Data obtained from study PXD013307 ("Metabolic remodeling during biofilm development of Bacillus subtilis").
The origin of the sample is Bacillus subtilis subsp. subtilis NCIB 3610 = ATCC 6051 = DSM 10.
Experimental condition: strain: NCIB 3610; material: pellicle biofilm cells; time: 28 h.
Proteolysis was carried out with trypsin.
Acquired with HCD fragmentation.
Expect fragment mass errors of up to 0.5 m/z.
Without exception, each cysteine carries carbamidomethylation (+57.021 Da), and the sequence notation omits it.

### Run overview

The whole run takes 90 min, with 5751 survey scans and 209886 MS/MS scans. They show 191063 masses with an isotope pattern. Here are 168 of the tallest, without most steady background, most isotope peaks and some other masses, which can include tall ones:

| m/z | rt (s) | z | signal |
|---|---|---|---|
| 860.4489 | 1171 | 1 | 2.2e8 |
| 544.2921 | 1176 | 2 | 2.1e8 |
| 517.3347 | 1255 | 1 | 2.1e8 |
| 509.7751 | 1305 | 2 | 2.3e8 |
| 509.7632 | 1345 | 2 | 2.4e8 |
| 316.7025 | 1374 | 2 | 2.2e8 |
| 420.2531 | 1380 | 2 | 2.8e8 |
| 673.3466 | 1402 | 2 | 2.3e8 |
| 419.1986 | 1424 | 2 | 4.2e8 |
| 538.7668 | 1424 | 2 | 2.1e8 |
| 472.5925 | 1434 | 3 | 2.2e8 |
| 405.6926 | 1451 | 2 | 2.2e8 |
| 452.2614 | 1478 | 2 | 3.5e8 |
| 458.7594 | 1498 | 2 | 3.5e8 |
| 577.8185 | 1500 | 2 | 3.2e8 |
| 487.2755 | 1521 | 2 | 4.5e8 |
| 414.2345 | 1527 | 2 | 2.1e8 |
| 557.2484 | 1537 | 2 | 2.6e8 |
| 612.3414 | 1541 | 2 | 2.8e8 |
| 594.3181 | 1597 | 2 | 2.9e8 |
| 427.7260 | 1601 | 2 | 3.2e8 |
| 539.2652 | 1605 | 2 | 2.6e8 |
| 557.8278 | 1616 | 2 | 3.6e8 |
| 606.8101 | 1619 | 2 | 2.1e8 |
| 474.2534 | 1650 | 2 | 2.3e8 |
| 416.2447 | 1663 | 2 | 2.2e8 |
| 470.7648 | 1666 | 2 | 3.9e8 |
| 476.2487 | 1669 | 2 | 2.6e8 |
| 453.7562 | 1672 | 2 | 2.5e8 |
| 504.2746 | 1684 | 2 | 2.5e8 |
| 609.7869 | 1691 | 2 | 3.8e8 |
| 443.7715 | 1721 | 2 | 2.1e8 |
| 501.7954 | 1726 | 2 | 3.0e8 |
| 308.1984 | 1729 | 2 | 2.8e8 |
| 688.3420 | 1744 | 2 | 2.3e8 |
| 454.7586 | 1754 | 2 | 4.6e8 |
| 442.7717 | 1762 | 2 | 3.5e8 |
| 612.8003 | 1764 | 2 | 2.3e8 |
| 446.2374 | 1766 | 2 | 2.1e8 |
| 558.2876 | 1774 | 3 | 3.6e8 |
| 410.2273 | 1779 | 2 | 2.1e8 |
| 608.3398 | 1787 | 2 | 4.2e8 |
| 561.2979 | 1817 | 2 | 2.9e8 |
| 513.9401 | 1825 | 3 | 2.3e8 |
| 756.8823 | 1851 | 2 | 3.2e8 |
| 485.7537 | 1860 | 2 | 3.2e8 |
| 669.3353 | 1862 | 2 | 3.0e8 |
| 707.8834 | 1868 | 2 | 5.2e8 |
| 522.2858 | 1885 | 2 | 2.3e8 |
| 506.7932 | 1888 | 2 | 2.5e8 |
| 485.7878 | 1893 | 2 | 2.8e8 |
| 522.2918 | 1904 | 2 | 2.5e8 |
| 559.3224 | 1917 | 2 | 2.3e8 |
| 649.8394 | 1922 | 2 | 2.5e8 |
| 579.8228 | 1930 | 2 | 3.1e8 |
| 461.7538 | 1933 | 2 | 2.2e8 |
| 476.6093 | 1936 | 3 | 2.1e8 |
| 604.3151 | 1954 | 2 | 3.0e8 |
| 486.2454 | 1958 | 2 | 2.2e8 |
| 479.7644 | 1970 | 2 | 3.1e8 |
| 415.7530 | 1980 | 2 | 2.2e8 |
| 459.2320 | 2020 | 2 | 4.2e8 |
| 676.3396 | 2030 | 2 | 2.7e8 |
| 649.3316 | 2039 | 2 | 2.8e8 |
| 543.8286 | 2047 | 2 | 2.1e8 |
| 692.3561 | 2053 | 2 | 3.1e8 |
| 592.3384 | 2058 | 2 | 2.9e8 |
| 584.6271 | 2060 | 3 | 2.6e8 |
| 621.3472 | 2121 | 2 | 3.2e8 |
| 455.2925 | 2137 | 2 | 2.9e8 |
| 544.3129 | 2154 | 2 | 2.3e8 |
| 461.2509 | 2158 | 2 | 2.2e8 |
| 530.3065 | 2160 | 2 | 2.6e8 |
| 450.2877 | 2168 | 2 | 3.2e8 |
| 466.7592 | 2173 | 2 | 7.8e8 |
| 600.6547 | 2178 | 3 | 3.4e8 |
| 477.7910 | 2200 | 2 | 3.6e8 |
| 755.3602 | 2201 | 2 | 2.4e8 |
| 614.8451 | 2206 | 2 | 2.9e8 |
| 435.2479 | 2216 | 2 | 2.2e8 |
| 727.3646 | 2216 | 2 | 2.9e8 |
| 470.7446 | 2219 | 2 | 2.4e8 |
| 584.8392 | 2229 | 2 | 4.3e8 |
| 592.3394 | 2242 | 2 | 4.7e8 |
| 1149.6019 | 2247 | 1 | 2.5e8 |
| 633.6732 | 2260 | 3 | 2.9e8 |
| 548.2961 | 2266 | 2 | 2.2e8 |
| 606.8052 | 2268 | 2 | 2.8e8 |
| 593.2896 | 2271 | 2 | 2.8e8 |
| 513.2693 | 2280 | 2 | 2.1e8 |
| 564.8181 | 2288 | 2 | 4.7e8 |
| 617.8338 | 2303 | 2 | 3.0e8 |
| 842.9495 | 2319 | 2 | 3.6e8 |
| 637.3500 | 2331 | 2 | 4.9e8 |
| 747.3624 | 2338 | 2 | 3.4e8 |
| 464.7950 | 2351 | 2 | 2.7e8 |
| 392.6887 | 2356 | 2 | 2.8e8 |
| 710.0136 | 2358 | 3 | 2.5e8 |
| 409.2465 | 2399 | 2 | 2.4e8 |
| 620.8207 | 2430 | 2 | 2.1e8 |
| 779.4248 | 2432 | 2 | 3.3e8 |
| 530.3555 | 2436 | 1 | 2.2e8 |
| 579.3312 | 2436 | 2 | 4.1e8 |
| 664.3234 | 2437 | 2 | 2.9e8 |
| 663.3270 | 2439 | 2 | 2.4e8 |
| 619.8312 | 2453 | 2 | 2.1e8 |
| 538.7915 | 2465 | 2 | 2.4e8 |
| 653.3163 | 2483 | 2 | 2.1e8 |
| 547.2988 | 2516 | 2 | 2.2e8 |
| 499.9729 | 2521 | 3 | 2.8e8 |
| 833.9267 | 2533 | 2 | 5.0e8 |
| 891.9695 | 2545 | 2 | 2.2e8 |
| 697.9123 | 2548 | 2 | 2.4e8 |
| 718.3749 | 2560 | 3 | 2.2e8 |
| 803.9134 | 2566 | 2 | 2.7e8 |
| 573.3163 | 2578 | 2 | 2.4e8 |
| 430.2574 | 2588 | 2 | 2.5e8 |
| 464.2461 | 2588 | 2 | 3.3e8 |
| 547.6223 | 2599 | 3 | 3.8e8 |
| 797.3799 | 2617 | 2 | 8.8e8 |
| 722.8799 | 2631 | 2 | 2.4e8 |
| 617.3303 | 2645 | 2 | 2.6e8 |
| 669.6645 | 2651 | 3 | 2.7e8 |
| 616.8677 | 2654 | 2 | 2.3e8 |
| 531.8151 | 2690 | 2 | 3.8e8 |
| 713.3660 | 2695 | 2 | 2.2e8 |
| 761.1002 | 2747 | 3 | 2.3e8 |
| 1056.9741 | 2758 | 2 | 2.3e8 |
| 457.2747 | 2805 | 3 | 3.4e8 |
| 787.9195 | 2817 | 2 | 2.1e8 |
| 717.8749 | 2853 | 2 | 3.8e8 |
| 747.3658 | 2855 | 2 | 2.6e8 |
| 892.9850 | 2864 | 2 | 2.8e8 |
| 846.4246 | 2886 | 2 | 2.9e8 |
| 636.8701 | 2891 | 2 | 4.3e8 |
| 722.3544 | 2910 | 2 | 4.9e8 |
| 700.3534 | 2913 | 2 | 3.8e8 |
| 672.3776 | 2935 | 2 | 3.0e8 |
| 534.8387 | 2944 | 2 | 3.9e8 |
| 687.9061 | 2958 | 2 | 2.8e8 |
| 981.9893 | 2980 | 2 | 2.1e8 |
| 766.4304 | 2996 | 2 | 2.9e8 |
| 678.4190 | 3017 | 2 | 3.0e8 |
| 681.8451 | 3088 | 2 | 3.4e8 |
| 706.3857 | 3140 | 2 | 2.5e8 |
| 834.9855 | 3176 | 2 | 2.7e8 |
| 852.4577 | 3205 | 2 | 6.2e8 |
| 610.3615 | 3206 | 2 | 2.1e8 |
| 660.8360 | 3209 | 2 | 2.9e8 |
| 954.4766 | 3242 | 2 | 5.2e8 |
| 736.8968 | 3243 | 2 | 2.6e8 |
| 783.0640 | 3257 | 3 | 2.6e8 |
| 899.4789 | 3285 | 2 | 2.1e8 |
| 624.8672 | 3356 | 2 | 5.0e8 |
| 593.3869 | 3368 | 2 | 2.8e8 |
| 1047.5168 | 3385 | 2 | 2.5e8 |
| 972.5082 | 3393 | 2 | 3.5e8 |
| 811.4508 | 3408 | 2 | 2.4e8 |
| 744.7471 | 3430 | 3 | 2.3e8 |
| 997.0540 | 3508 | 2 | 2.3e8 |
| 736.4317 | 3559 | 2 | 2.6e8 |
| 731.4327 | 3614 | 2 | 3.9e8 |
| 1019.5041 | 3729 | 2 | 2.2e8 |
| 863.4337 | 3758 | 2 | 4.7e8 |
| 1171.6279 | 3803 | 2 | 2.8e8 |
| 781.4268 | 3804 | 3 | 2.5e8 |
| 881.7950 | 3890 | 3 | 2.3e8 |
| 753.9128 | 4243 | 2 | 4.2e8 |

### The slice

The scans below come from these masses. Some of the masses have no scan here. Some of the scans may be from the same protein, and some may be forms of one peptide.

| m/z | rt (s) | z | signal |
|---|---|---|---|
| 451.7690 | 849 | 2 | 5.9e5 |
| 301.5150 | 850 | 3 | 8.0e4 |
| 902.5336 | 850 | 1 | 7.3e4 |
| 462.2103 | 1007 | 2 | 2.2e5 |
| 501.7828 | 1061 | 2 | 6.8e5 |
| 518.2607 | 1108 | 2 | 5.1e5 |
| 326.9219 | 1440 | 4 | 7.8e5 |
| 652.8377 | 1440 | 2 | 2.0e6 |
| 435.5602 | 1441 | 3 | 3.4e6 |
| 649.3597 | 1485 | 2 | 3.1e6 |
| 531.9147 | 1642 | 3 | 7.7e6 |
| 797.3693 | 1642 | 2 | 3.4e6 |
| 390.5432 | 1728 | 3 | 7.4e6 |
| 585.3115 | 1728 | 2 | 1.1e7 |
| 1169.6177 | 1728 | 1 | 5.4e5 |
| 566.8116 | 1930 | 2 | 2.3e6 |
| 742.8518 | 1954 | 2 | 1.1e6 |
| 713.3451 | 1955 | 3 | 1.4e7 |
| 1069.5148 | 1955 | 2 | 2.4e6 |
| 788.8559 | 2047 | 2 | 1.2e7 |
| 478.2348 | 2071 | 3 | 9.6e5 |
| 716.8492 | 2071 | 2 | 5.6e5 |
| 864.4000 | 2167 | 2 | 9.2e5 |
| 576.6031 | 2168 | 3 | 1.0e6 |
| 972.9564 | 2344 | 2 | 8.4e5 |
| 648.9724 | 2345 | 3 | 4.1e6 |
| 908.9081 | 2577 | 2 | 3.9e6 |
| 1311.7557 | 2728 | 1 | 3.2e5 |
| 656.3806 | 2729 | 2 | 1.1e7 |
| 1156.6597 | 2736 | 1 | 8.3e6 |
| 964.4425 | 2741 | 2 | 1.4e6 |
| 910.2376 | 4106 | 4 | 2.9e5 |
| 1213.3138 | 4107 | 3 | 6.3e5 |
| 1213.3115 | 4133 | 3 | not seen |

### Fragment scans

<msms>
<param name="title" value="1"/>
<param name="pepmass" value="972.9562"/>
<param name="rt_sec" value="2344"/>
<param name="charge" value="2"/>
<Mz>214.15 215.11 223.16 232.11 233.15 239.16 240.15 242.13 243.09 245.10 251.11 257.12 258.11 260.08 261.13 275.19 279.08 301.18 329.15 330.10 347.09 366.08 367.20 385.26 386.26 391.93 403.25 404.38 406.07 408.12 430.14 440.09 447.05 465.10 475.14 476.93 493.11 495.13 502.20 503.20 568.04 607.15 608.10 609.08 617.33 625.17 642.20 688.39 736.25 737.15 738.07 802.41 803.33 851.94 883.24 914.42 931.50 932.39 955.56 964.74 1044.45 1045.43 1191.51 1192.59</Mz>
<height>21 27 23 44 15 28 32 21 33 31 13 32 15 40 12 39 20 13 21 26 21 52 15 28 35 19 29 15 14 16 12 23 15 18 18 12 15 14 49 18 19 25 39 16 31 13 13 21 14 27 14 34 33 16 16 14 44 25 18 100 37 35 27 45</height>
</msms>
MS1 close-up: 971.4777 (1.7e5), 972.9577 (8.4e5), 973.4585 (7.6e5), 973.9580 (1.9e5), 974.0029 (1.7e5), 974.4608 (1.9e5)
Assignment: QMSYDEFLENADVQKK
Probability correct: 99%
Assigned peaks: 275.19 -> y2 +KK | 403.25 -> y3 +Q | 502.20 -> y4 +V | 617.33 -> y5 +D | 688.39 -> y6 +A | 802.41 -> y7 +N | 931.50 -> y8 +E | 1044.45 -> y9 +L | 1191.51 -> y10 +F | 260.08 -> b2 +QM | 347.09 -> b3 +S | 625.17 -> b5 +YD | 257.12 -> y2-H2O | 385.26 -> y3-H2O | 386.26 -> y3-NH3 | 914.42 -> y8-NH3 | 242.13 -> b2-H2O | 243.09 -> b2-NH3 | 329.15 -> b3-H2O | 330.10 -> b3-NH3 | 493.11 -> b4-NH3 | 607.15 -> b5-H2O | 608.10 -> b5-NH3 | 736.25 -> b6-H2O | 737.15 -> b6-NH3 | 883.24 -> b7-H2O | 232.11 -> a2 | 964.74 -> p-NH3++ | 503.20 -> y4 isotope | 609.08 -> b5-NH3 isotope | 738.07 -> b6-NH3 isotope | 932.39 -> y8 isotope

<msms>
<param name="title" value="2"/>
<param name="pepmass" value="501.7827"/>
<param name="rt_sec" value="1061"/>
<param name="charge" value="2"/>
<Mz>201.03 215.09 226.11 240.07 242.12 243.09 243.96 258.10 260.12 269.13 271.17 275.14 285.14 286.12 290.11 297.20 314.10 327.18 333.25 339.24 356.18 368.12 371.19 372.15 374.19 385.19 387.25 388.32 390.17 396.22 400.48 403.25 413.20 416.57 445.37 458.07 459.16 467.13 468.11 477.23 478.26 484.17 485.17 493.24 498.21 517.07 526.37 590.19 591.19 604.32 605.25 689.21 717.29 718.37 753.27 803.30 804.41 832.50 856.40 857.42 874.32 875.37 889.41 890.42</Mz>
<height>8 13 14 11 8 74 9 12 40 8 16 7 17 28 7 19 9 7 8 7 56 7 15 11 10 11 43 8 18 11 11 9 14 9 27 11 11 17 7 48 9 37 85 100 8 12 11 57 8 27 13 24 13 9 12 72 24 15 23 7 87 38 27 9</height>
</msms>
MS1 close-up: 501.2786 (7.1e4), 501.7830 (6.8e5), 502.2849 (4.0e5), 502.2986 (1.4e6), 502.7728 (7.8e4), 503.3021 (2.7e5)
Assignment: KANVLSGGEK
Probability correct: 99%
Assigned peaks: 333.25 -> y3 +GEK | 390.17 -> y4 +G | 477.23 -> y5 +S | 590.19 -> y6 +L | 689.21 -> y7 +V | 803.30 -> y8 +N | 874.32 -> y9 +A | 314.10 -> b3 +KAN | 413.20 -> b4 +V | 526.37 -> b5 +L | 856.40 -> b9 | 258.10 -> y2-H2O | 396.22 -> b4-NH3 | 286.12 -> a3 | 385.19 -> a4 | 498.21 -> a5 | 478.26 -> y5 isotope | 591.19 -> y6 isotope | 804.41 -> y8 isotope | 875.37 -> y9 isotope

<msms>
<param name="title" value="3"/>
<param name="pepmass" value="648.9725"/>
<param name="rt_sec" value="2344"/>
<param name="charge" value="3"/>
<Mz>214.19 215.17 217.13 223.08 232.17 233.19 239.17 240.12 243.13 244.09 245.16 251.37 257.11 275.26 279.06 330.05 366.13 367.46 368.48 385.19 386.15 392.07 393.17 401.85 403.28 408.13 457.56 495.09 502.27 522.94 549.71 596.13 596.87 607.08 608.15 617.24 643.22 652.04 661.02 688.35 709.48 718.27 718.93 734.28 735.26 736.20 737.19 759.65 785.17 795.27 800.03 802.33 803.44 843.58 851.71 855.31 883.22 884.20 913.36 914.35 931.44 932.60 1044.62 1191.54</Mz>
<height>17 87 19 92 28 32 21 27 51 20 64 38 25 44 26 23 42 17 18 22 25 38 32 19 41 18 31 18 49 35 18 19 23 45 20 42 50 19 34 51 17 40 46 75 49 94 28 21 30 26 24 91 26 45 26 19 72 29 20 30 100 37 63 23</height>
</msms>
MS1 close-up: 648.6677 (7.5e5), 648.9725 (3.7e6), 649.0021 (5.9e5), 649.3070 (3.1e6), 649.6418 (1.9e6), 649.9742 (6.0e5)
Same neutral mass as scan 1, at another charge and at about the same time. The peaks in common include scan 1's y3, y4, y5, y6, y7, y8, y9 and y10.
Assignment: QMSYDEFLENADVQKK
Probability correct: 99%
Assigned peaks: 275.26 -> y2 +KK | 403.28 -> y3 +Q | 502.27 -> y4 +V | 617.24 -> y5 +D | 688.35 -> y6 +A | 802.33 -> y7 +N | 401.85 -> y7++ | 931.44 -> y8 +E | 1044.62 -> y9 +L | 522.94 -> y9++ | 1191.54 -> y10 +F | 596.13 -> y10++ | 661.02 -> y11++ +E | 718.27 -> y12++ +D | 800.03 -> y13++ +Y | 843.58 -> y14++ +S | 257.11 -> y2-H2O | 385.19 -> y3-H2O | 386.15 -> y3-NH3 | 652.04 -> y11-H2O++ | 709.48 -> y12-H2O++ | 330.05 -> b3-NH3 | 232.17 -> a2 | 643.22 -> p-H2O+++ | 803.44 -> y7 isotope | 932.60 -> y8 isotope

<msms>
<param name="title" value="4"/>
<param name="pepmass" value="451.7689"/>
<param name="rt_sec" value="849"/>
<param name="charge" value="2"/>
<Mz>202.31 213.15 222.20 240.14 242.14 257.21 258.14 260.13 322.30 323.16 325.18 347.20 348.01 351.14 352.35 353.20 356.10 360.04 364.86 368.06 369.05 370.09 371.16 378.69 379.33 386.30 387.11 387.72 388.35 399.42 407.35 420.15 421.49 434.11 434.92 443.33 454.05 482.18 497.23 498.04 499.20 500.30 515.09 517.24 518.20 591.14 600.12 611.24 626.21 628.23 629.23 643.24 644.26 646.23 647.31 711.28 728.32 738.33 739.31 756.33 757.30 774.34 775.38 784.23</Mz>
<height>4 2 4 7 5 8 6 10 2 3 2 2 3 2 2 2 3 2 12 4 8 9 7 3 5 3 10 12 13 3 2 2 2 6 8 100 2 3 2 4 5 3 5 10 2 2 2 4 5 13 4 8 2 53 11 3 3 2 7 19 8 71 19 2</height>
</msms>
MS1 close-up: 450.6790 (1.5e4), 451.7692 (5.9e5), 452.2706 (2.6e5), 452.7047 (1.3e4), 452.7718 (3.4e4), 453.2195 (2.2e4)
Assignment: KKEEQIK
Probability correct: 99%
Assigned peaks: 260.13 -> y2 +IK | 517.24 -> y4 +EQ | 646.23 -> y5 +E | 774.34 -> y6 +K | 387.72 -> y6++ | 257.21 -> b2 +KK | 386.30 -> b3 +E | 643.24 -> b5 +EQ | 756.33 -> b6 +I | 242.14 -> y2-H2O | 499.20 -> y4-H2O | 628.23 -> y5-H2O | 240.14 -> b2-NH3 | 368.06 -> b3-H2O | 369.05 -> b3-NH3 | 497.23 -> b4-H2O | 626.21 -> b5-NH3 | 738.33 -> b6-H2O | 739.31 -> b6-NH3 | 728.32 -> a6 | 518.20 -> y4 isotope | 644.26 -> b5 isotope | 647.31 -> y5 isotope | 775.38 -> y6 isotope

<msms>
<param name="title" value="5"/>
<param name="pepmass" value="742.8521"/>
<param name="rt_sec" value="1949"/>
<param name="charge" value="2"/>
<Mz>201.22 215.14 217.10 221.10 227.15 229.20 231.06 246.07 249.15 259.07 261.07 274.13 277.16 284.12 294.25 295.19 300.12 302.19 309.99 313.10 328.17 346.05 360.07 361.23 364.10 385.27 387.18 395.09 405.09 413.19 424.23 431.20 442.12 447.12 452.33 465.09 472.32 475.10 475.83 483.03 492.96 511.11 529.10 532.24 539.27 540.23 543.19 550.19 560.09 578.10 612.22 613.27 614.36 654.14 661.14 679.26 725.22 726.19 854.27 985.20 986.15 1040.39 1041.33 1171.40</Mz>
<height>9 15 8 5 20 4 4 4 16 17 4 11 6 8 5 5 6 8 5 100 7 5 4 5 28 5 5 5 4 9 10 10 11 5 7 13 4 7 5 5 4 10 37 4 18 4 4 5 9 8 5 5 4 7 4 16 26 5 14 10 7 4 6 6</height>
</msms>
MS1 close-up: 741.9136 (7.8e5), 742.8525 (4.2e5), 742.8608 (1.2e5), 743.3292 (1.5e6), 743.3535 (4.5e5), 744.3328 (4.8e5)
Assignment: IISGEMEADSGTFK
Probability correct: 99%
Assigned peaks: 294.25 -> y2 +FK | 395.09 -> y3 +T | 452.33 -> y4 +G | 539.27 -> y5 +S | 654.14 -> y6 +D | 725.22 -> y7 +A | 854.27 -> y8 +E | 985.20 -> y9 +M | 1171.40 -> y11 +GE | 227.15 -> b2 +II | 472.32 -> a5 | 540.23 -> y5 isotope | 726.19 -> y7 isotope | 986.15 -> y9 isotope

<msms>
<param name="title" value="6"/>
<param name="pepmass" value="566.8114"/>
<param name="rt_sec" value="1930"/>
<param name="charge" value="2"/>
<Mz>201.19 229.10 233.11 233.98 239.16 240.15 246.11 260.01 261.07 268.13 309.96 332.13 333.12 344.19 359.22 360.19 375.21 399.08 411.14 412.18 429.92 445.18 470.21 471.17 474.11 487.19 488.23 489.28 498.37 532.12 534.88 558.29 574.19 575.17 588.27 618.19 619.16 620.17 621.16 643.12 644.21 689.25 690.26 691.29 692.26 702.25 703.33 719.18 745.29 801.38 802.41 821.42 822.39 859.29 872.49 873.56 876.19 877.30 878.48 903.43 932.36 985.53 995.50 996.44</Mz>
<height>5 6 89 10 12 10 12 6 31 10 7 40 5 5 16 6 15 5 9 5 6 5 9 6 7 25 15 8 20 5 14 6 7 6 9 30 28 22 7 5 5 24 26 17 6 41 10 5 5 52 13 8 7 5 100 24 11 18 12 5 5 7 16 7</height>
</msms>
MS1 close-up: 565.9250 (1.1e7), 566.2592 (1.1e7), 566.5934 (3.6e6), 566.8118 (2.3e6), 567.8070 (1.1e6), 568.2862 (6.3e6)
Assignment: M[Oxidation]IAVNNVSLR
Probability correct: 99%
Assigned peaks: 375.21 -> y3 +SLR | 588.27 -> y5 +NV | 702.25 -> y6 +N | 801.38 -> y7 +V | 872.49 -> y8 +A | 985.53 -> y9 +I | 261.07 -> b2 +M[Oxidation]I | 332.13 -> b3 +A | 233.11 -> a2 | 703.33 -> y6 isotope | 802.41 -> y7 isotope | 873.56 -> y8 isotope

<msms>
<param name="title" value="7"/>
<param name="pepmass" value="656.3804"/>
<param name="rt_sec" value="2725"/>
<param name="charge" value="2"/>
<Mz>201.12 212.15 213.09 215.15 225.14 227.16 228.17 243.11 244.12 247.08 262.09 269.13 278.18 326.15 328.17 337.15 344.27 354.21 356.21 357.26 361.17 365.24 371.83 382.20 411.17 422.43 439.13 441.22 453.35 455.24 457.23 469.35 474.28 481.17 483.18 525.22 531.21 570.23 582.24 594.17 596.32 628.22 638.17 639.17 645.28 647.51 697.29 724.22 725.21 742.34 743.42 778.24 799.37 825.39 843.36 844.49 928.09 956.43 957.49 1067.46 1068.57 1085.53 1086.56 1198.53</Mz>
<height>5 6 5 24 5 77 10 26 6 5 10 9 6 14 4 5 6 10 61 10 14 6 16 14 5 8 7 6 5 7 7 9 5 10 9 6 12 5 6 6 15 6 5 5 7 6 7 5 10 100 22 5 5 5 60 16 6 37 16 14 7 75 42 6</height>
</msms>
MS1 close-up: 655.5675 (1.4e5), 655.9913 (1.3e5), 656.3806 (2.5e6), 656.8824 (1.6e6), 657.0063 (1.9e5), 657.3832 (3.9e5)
Assignment: IIEITPNGIVDK
Probability correct: 99%
Assigned peaks: 262.09 -> y2 +DK | 361.17 -> y3 +V | 474.28 -> y4 +I | 531.21 -> y5 +G | 645.28 -> y6 +N | 742.34 -> y7 +P | 371.83 -> y7++ | 843.36 -> y8 +T | 422.43 -> y8++ | 956.43 -> y9 +I | 1085.53 -> y10 +E | 1198.53 -> y11 +I | 227.16 -> b2 +II | 356.21 -> b3 +E | 469.35 -> b4 +I | 570.23 -> b5 +T | 457.23 -> y4-NH3 | 628.22 -> y6-NH3 | 825.39 -> y8-H2O | 1067.46 -> y10-H2O | 328.17 -> a3 | 441.22 -> a4 | 647.51 -> p-H2O++ | 357.26 -> b3 isotope | 743.42 -> y7 isotope | 844.49 -> y8 isotope | 957.49 -> y9 isotope | 1086.56 -> y10 isotope

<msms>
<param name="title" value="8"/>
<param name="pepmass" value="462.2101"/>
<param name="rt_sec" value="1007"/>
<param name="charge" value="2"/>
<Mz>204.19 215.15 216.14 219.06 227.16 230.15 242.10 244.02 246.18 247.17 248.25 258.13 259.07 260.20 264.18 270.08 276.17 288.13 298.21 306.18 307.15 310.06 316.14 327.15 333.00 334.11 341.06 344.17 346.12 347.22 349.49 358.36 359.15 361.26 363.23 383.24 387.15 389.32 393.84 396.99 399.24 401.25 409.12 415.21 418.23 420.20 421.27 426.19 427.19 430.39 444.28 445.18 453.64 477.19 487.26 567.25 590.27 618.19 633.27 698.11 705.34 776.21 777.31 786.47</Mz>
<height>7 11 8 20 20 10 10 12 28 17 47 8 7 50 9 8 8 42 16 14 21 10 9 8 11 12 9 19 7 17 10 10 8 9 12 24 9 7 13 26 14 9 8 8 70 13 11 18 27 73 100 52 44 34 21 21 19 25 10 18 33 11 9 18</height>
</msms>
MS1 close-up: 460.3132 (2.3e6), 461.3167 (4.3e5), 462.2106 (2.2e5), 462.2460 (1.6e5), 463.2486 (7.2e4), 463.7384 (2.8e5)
Assignment: M[Oxidation]ADLGGSEK
Probability correct: 99%
Assigned peaks: 276.17 -> y2 +EK | 363.23 -> y3 +S | 420.20 -> y4 +G | 477.19 -> y5 +G | 590.27 -> y6 +L | 705.34 -> y7 +D | 776.21 -> y8 +A | 219.06 -> b2 +M[Oxidation]A | 334.11 -> b3 +D | 258.13 -> y2-H2O | 346.12 -> y3-NH3 | 316.14 -> b3-H2O | 306.18 -> a3

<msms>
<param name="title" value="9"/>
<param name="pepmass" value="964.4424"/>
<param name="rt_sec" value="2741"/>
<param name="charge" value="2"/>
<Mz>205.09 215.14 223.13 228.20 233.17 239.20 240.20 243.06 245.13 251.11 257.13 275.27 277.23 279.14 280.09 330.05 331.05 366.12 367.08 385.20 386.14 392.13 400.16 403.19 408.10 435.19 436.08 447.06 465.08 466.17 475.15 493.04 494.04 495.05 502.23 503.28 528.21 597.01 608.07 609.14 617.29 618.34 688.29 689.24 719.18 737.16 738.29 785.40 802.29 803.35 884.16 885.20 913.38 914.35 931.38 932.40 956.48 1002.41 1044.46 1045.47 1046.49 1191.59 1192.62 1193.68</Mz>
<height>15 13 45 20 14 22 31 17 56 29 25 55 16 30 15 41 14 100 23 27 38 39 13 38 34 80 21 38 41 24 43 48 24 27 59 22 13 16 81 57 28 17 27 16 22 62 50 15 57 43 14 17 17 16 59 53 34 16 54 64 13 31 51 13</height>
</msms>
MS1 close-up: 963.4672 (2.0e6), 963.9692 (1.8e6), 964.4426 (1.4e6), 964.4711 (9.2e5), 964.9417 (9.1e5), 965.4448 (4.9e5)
Against scan 3, the neutral mass is about 17.03 Da lighter. Recurring here: scan 3's y3, y4, y5, y6, y7, y8, y9 and y10.
Assignment: [Gln->pyro-Glu]-QMSYDEFLENADVQKK
Probability correct: 99%
Assigned peaks: 275.27 -> y2 +KK | 403.19 -> y3 +Q | 502.23 -> y4 +V | 617.29 -> y5 +D | 688.29 -> y6 +A | 802.29 -> y7 +N | 931.38 -> y8 +E | 1044.46 -> y9 +L | 1191.59 -> y10 +F | 243.06 -> b2 +[Gln->pyro-Glu]-QM | 330.05 -> b3 +S | 493.04 -> b4 +Y | 608.07 -> b5 +D | 737.16 -> b6 +E | 884.16 -> b7 +F | 257.13 -> y2-H2O | 385.20 -> y3-H2O | 785.40 -> y7-NH3 | 913.38 -> y8-H2O | 475.15 -> b4-H2O | 719.18 -> b6-H2O | 465.08 -> a4 | 503.28 -> y4 isotope | 689.24 -> y6 isotope

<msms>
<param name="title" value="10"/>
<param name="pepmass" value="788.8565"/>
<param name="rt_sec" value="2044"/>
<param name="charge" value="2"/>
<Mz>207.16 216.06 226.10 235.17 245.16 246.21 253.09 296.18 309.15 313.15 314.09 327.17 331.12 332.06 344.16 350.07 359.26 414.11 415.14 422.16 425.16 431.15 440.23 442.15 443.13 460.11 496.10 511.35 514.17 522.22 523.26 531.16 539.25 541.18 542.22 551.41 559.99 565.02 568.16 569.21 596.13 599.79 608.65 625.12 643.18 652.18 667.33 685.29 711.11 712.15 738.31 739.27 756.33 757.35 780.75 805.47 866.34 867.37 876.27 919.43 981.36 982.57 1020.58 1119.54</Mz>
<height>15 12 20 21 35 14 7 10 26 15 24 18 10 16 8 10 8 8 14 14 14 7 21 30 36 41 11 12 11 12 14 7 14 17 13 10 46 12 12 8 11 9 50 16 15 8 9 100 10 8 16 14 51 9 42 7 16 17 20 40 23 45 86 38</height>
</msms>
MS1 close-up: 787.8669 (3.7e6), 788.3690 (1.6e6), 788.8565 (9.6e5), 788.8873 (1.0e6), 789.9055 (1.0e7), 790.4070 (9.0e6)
Assignment: [Gln->pyro-Glu]-QYSPHDQSESFLR
Probability correct: 99%
Assigned peaks: 522.22 -> y4 | 738.31 -> y6 +SE | 866.34 -> y7 +Q | 981.36 -> y8 +D | 559.99 -> y9++ +H | 608.65 -> y10++ +P | 652.18 -> y11++ +S | 596.13 -> b5 | 711.11 -> b6 +D | 344.16 -> b3-H2O | 442.15 -> b4-NH3 | 431.15 -> a4 | 568.16 -> a5 | 780.75 -> p-NH3++

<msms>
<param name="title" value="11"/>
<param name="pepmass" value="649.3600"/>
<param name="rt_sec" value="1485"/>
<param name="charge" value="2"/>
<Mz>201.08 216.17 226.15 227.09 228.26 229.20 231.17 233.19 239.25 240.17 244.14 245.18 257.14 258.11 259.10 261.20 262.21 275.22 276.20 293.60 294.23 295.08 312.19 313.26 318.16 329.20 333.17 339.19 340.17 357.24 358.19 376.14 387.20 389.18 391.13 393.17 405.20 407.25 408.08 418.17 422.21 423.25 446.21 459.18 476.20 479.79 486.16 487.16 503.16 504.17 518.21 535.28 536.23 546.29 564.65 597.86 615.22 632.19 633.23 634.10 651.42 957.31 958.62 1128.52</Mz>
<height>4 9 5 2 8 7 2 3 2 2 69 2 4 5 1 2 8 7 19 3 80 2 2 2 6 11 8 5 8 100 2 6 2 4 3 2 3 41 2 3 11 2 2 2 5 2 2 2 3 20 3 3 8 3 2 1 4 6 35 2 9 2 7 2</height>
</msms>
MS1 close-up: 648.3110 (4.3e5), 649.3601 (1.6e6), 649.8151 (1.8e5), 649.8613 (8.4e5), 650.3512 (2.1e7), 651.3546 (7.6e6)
Assignment: GLGISEDLHTKK
Probability correct: 65%
Alternatives: something unlisted (35%)
Assigned peaks: 275.22 -> y2 +KK | 376.14 -> y3 +T | 536.23 -> y9++ | 228.26 -> b3 +GLG | 257.14 -> y2-H2O | 258.11 -> y2-NH3

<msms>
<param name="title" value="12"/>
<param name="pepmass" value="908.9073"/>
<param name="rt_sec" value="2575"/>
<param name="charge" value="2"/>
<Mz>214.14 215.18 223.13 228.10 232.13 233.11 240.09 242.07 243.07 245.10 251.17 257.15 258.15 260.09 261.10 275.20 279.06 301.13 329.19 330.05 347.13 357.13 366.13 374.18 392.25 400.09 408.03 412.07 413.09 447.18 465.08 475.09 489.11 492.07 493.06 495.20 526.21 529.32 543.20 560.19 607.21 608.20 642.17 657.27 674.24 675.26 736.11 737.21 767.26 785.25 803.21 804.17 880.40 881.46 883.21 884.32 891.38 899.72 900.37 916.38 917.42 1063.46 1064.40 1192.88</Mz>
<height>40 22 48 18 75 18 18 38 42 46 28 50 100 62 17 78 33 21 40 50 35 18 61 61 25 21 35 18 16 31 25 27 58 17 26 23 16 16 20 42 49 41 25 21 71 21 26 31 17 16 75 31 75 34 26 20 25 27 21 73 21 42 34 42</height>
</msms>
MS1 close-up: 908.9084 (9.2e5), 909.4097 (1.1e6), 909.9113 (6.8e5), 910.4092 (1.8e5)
Against scan 3, the neutral mass is about 128.10 Da lighter. Moved by the same mass: that scan's y3 to 275.20 (y2 here), y4 to 374.18 (y3 here), y5 to 489.11 (y4 here), y6 to 560.19 (y5 here), y7 to 674.24 (y6 here).
Assignment: QMSYDEFLENADVQK
Probability correct: 99%
Assigned peaks: 275.20 -> y2 +QK | 374.18 -> y3 +V | 489.11 -> y4 +D | 560.19 -> y5 +A | 674.24 -> y6 +N | 803.21 -> y7 +E | 916.38 -> y8 +L | 1063.46 -> y9 +F | 260.09 -> b2 +QM | 347.13 -> b3 +S | 257.15 -> y2-H2O | 357.13 -> y3-NH3 | 543.20 -> y5-NH3 | 657.27 -> y6-NH3 | 785.25 -> y7-H2O | 242.07 -> b2-H2O | 243.07 -> b2-NH3 | 330.05 -> b3-NH3 | 492.07 -> b4-H2O | 493.06 -> b4-NH3 | 607.21 -> b5-H2O | 737.21 -> b6-NH3 | 883.21 -> b7-H2O | 232.13 -> a2 | 736.11 -> b6-H2O or y12++ | 899.72 -> p-H2O++ | 675.26 -> y6 isotope | 804.17 -> y7 isotope | 917.42 -> y8 isotope | 1064.40 -> y9 isotope

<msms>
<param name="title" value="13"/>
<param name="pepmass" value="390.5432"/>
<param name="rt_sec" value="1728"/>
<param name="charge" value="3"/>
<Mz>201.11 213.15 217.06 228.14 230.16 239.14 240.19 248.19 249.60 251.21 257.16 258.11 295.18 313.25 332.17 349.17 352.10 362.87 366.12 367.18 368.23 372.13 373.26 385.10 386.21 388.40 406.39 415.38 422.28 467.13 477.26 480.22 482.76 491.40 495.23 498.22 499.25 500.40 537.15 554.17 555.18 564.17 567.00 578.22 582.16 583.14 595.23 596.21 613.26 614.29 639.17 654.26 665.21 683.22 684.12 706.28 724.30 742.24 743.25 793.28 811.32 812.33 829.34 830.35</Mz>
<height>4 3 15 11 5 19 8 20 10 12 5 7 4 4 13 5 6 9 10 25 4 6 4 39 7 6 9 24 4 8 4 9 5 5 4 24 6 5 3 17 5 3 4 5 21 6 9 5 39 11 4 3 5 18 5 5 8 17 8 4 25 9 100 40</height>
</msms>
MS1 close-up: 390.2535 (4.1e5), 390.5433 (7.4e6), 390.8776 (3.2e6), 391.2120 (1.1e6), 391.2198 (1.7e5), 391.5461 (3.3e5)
Assignment: GLGISEDLHTK
Probability correct: 99%
Assigned peaks: 248.19 -> y2 +TK | 385.10 -> y3 +H | 498.22 -> y4 +L | 249.60 -> y4++ | 613.26 -> y5 +D | 742.24 -> y6 +E | 829.34 -> y7 +S | 415.38 -> y7++ | 228.14 -> b3 +GLG | 230.16 -> y2-H2O | 367.18 -> y3-H2O | 480.22 -> y4-H2O | 368.23 -> y3-H2O isotope | 386.21 -> y3 isotope | 499.25 -> y4 isotope | 614.29 -> y5 isotope | 743.25 -> y6 isotope | 830.35 -> y7 isotope

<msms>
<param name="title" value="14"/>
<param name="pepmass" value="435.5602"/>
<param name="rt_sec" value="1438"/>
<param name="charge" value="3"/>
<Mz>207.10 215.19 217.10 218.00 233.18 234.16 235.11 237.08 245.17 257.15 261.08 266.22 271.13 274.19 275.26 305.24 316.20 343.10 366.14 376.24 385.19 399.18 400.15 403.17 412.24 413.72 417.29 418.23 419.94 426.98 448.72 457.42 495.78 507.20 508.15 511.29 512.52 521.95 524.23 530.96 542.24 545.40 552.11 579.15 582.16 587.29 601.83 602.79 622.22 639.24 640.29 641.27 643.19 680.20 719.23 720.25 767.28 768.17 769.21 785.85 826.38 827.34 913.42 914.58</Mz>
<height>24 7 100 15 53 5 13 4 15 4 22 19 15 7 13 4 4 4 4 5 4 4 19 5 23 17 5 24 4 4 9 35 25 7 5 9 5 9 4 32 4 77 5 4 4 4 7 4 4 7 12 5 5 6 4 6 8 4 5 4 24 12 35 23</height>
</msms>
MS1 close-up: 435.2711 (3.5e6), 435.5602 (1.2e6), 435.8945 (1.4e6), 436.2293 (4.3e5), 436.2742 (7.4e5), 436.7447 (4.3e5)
Assignment: MLFSGEEVHKK
Probability correct: 99%
Assigned peaks: 275.26 -> y2 +KK | 412.24 -> y3 +H | 207.10 -> y3++ | 511.29 -> y4 +V | 640.29 -> y5 +E | 385.19 -> y6++ +E | 826.38 -> y7 +G | 413.72 -> y7++ | 913.42 -> y8 +S | 457.42 -> y8++ | 530.96 -> y9++ +F | 587.29 -> y10++ +L | 245.17 -> b2 +ML | 521.95 -> y9-H2O++ | 217.10 -> a2 | 448.72 -> y8-NH3++ or y8-H2O++ | 641.27 -> y5 isotope | 827.34 -> y7 isotope | 914.58 -> y8 isotope

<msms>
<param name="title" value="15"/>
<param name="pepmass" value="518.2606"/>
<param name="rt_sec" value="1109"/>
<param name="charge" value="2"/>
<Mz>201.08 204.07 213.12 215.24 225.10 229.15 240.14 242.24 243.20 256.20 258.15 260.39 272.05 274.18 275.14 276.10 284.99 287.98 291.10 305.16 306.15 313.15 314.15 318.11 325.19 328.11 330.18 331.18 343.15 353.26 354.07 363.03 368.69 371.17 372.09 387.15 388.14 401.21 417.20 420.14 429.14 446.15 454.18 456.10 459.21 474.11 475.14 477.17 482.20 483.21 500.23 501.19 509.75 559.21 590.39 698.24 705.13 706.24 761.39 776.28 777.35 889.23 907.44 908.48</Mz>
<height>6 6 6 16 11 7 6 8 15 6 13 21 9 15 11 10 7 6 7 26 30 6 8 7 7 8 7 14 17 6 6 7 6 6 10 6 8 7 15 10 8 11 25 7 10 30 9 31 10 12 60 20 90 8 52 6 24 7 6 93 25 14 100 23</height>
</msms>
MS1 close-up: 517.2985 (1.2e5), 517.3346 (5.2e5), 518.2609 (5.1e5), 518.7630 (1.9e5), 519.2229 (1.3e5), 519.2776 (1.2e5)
Against scan 8, this peptide measures about 112.10 Da heavier. Recurring here: scan 8's y3, y4, y5, y6, y7 and y8. Shifted by that mass: that scan's b2 to 331.18 (b3 here), b3 to 446.15 (b4 here).
Assignment: KMADLGGSEK
Probability correct: 99%
Assigned peaks: 363.03 -> y3 +SEK | 420.14 -> y4 +G | 477.17 -> y5 +G | 590.39 -> y6 +L | 705.13 -> y7 +D | 353.26 -> y7++ | 776.28 -> y8 +A | 907.44 -> y9 +M | 454.18 -> y9++ | 331.18 -> b3 +KMA | 446.15 -> b4 +D | 559.21 -> b5 +L | 889.23 -> b9 | 258.15 -> y2-H2O | 459.21 -> y5-H2O | 242.24 -> b2-H2O | 243.20 -> b2-NH3 | 313.15 -> b3-H2O | 314.15 -> b3-NH3 | 429.14 -> b4-NH3 | 706.24 -> y7 isotope | 777.35 -> y8 isotope | 908.48 -> y9 isotope

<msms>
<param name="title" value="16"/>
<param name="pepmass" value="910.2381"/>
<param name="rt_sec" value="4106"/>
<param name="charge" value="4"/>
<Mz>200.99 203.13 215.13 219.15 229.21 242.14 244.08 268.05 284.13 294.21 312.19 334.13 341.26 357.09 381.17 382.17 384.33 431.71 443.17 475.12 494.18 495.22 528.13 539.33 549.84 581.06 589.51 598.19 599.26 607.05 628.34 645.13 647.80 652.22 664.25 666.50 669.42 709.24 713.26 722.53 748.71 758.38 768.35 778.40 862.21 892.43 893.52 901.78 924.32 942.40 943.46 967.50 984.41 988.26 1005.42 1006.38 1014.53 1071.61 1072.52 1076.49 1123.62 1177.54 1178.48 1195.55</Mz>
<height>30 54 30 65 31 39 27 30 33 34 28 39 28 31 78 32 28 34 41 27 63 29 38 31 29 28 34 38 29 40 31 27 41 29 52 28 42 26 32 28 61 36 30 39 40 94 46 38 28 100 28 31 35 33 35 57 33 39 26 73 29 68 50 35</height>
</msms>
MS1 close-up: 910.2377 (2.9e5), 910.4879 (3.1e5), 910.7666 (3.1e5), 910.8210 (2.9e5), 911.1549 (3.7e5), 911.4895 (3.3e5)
Assignment: AMLSGANILILDEPTNHLDLESITALNNGLISFK
Probability correct: 90%
Assigned peaks: 294.21 -> y2 +FK | 381.17 -> y3 +S | 494.18 -> y4 +I | 664.25 -> y6 +GL | 778.40 -> y7 +N | 892.43 -> y8 +N | 1005.42 -> y9 +L | 1076.49 -> y10 +A | 1177.54 -> y11 +T | 924.32 -> y17++ | 645.13 -> b7 | 758.38 -> b8 +I | 984.41 -> b10 +LI | 893.52 -> y8 isotope | 1178.48 -> y11 isotope

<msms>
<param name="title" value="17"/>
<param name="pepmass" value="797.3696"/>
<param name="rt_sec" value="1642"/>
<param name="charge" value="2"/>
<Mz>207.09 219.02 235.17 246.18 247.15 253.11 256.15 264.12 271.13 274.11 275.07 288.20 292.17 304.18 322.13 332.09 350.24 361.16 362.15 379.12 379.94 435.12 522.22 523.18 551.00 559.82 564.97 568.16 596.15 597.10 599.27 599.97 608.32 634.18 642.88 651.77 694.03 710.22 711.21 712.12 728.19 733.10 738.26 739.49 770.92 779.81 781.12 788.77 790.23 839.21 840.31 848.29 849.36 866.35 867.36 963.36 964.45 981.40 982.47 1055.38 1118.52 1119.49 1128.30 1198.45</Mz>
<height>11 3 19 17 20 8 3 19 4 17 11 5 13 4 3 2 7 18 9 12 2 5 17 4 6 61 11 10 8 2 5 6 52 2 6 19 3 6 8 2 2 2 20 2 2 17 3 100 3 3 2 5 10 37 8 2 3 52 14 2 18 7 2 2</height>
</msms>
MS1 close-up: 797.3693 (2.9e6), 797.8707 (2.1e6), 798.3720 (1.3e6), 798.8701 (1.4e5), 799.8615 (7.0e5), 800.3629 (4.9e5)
Compared with scan 10, this peptide measures about 17.03 Da heavier. Shared peaks include scan 10's y4, y6, y7, y8, y9++, y10++ and y11++. Moved by the same mass: that scan's b6 to 728.19.
Assignment: QYSPHDQSESFLR
Probability correct: 99%
Assigned peaks: 288.20 -> y2 +LR | 435.12 -> y3 +F | 522.22 -> y4 +S | 738.26 -> y6 +SE | 866.35 -> y7 +Q | 981.40 -> y8 +D | 1118.52 -> y9 +H | 559.82 -> y9++ | 608.32 -> y10++ +P | 651.77 -> y11++ +S | 292.17 -> b2 +QY | 379.12 -> b3 +S | 728.19 -> b6 +PHD | 271.13 -> y2-NH3 | 634.18 -> y5-NH3 | 848.29 -> y7-H2O | 849.36 -> y7-NH3 | 963.36 -> y8-H2O | 964.45 -> y8-NH3 | 1198.45 -> y10-NH3 | 274.11 -> b2-H2O | 361.16 -> b3-H2O | 596.15 -> b5-NH3 | 710.22 -> b6-H2O | 711.21 -> b6-NH3 | 839.21 -> b7-NH3 | 1055.38 -> b9-NH3 | 264.12 -> a2 | 788.77 -> p-H2O++ | 379.94 -> b3 isotope | 523.18 -> y4 isotope | 597.10 -> b5-NH3 isotope | 712.12 -> b6-NH3 isotope | 867.36 -> y7 isotope | 982.47 -> y8 isotope | 1119.49 -> y9 isotope

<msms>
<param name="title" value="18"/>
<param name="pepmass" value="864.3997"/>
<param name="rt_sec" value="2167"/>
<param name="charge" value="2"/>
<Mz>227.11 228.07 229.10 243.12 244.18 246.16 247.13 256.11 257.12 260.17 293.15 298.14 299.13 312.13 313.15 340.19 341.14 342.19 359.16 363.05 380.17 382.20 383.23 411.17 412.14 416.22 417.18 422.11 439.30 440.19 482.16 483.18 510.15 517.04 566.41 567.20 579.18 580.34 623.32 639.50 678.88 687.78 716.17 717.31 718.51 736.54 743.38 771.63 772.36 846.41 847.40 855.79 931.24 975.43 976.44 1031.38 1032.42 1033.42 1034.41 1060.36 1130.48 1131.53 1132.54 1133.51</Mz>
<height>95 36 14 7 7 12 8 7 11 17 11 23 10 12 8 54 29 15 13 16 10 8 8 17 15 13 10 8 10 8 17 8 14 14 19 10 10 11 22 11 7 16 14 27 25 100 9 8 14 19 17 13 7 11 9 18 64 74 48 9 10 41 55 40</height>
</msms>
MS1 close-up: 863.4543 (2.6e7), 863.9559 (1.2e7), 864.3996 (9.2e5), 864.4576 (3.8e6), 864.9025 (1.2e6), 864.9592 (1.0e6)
Assignment: QNHFEYEEYEVLK
Probability correct: 90%
Assigned peaks: 260.17 -> y2 +LK | 359.16 -> y3 +V | 743.38 -> y11++ | 380.17 -> b3 +QNH | 363.05 -> b3-NH3 | 510.15 -> b4-NH3 | 931.24 -> b7-NH3 | 1060.36 -> b8-NH3

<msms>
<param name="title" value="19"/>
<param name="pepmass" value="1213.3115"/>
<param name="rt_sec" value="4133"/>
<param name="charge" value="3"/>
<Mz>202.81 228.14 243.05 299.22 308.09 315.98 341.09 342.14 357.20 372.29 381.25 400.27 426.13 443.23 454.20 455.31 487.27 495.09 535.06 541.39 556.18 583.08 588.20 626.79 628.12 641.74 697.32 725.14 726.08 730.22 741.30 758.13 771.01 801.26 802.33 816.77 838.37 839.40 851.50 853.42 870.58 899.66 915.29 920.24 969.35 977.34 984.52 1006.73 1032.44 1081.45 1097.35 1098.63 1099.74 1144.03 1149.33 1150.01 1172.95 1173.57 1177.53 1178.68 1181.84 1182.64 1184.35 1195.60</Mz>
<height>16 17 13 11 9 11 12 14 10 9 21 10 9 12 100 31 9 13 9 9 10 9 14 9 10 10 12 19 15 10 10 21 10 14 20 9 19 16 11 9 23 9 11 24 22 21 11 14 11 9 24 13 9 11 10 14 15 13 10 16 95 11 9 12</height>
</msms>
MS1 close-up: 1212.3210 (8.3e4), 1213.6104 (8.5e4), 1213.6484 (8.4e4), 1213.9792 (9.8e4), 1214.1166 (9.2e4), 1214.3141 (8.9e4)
Assignment: AMLSGANILILDEPTNHLDLESITALNNGLISFK
Probability correct: 60%
Alternatives: something unlisted (40%)
Assigned peaks: 1177.53 -> y11 | 202.81 -> b2 +AM | 315.98 -> b3 +L | 758.13 -> b8 | 1097.35 -> b11 +LIL | 628.12 -> b7-NH3

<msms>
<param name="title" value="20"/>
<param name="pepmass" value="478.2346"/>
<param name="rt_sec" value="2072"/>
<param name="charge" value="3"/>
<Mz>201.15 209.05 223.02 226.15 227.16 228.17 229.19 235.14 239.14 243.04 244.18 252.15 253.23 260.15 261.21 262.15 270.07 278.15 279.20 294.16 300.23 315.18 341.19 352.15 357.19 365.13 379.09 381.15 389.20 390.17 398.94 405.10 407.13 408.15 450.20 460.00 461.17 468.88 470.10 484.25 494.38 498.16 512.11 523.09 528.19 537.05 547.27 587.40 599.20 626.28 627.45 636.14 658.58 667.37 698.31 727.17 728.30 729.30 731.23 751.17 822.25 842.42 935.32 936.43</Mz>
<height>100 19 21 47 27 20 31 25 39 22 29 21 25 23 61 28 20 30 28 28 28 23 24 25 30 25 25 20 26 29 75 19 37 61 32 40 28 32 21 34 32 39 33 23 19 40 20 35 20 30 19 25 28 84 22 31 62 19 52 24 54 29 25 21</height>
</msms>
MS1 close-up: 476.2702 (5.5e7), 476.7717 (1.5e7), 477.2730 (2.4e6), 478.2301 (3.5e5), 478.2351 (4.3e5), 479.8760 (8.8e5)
Assignment: VCTHIADLDFNK
Probability correct: 99%
Assigned peaks: 261.21 -> y2 +NK | 408.15 -> y3 +F | 523.09 -> y4 +D | 636.14 -> y5 +L | 751.17 -> y6 +D | 822.25 -> y7 +A | 935.32 -> y8 +I | 537.05 -> y9++ +H | 587.40 -> y10++ +T | 667.37 -> y11++ +C | 260.15 -> b2 +VC | 498.16 -> b4 +TH | 398.94 -> b7++ +IAD | 243.04 -> y2-H2O or b2-NH3 | 390.17 -> y3-H2O or b7-H2O++

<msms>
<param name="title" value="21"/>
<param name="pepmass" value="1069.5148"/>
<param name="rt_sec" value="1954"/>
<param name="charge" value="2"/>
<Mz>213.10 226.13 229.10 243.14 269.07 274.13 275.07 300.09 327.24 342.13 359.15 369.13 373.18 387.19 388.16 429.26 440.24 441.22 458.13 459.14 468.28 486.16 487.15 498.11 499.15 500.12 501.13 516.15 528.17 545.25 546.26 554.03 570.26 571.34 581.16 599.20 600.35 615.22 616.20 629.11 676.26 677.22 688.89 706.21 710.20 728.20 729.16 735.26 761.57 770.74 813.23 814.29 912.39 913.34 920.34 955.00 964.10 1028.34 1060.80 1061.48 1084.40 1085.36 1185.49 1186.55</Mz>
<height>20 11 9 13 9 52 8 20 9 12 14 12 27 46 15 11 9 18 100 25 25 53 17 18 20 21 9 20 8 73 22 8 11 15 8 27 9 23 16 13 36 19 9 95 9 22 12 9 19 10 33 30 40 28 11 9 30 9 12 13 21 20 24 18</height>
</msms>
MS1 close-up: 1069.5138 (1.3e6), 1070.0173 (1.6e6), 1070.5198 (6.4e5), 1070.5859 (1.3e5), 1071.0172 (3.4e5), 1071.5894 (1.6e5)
Assignment: VLSGEIEPQTGDVHMSPGER
Probability correct: 99%
Assigned peaks: 458.13 -> y4 | 545.25 -> y5 +S | 676.26 -> y6 +M | 813.23 -> y7 +H | 912.39 -> y8 +V | 1084.40 -> y10 +GD | 1185.49 -> y11 +T | 706.21 -> y13++ +PQ | 213.10 -> b2 +VL | 300.09 -> b3 +S | 486.16 -> b5 +GE | 599.20 -> b6 +I | 728.20 -> b7 +E | 528.17 -> y5-NH3 | 581.16 -> b6-H2O | 710.20 -> b7-H2O | 571.34 -> a6 | 459.14 -> y4 isotope | 487.15 -> b5 isotope | 546.26 -> y5 isotope | 600.35 -> b6 isotope | 677.22 -> y6 isotope | 729.16 -> b7 isotope | 913.34 -> y8 isotope | 1186.55 -> y11 isotope

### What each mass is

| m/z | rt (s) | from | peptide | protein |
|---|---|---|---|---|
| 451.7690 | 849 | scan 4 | KKEEQIK | ykpA |
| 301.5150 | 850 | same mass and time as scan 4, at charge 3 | KKEEQIK | ykpA |
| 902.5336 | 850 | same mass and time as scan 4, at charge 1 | KKEEQIK | ykpA |
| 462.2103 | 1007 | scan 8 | M[Oxidation]ADLGGSEK | ykpA |
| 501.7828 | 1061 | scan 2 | KANVLSGGEK | ykpA |
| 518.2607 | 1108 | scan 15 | KMADLGGSEK | ykpA |
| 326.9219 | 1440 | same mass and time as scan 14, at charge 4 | MLFSGEEVHKK | ykpA |
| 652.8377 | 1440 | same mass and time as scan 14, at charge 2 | MLFSGEEVHKK | ykpA |
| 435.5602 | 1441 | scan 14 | MLFSGEEVHKK | ykpA |
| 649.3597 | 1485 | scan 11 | GLGISEDLHTKK (uncertain) | ykpA, if the peptide is right |
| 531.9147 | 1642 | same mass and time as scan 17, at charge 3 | QYSPHDQSESFLR | ykpA |
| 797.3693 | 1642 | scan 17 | QYSPHDQSESFLR | ykpA |
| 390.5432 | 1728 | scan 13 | GLGISEDLHTK | ykpA |
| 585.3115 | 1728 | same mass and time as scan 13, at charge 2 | GLGISEDLHTK | ykpA |
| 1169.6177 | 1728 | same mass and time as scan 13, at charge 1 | GLGISEDLHTK | ykpA |
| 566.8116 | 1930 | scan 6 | M[Oxidation]IAVNNVSLR | ykpA |
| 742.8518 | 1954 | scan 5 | IISGEMEADSGTFK | ykpA |
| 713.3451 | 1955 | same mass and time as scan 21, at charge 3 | VLSGEIEPQTGDVHMSPGER | ykpA |
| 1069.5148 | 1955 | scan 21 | VLSGEIEPQTGDVHMSPGER | ykpA |
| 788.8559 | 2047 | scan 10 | [Gln->pyro-Glu]-QYSPHDQSESFLR | ykpA |
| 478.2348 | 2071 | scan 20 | VCTHIADLDFNK | ykpA |
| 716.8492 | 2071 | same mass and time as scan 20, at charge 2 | VCTHIADLDFNK | ykpA |
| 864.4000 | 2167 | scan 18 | QNHFEYEEYEVLK | ykpA |
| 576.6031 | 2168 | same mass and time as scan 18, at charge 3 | QNHFEYEEYEVLK | ykpA |
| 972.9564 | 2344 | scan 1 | QMSYDEFLENADVQKK | ykpA |
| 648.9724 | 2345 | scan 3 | QMSYDEFLENADVQKK | ykpA |
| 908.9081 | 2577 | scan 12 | QMSYDEFLENADVQK | ykpA |
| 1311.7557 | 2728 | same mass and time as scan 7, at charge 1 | IIEITPNGIVDK | ykpA |
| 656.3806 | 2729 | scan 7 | IIEITPNGIVDK | ykpA |
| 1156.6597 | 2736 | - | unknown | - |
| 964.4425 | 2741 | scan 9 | [Gln->pyro-Glu]-QMSYDEFLENADVQKK | ykpA |
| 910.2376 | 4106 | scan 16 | AMLSGANILILDEPTNHLDLESITALNNGLISFK | ykpA |
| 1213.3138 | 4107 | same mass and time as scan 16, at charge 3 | AMLSGANILILDEPTNHLDLESITALNNGLISFK | ykpA |
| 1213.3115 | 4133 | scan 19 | AMLSGANILILDEPTNHLDLESITALNNGLISFK (uncertain) | ykpA, if the peptide is right |

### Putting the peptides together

- Scans 1, 2, 3, 4, 5, 6, 7, 8, 9, 10, 12, 13, 14, 15, 16, 17, 18, 20 and 21: 16 peptides of Uncharacterized ABC transporter ATP-binding protein YkpA (ykpA, O31716). These scans cover residues 1-10, 46-65, 71-83, 141-161, 218-229, 257-263, 364-377, 408-420, 426-445, 453-486 and 506-533 of its 540 residues. Scans 11 and 19 may belong here too.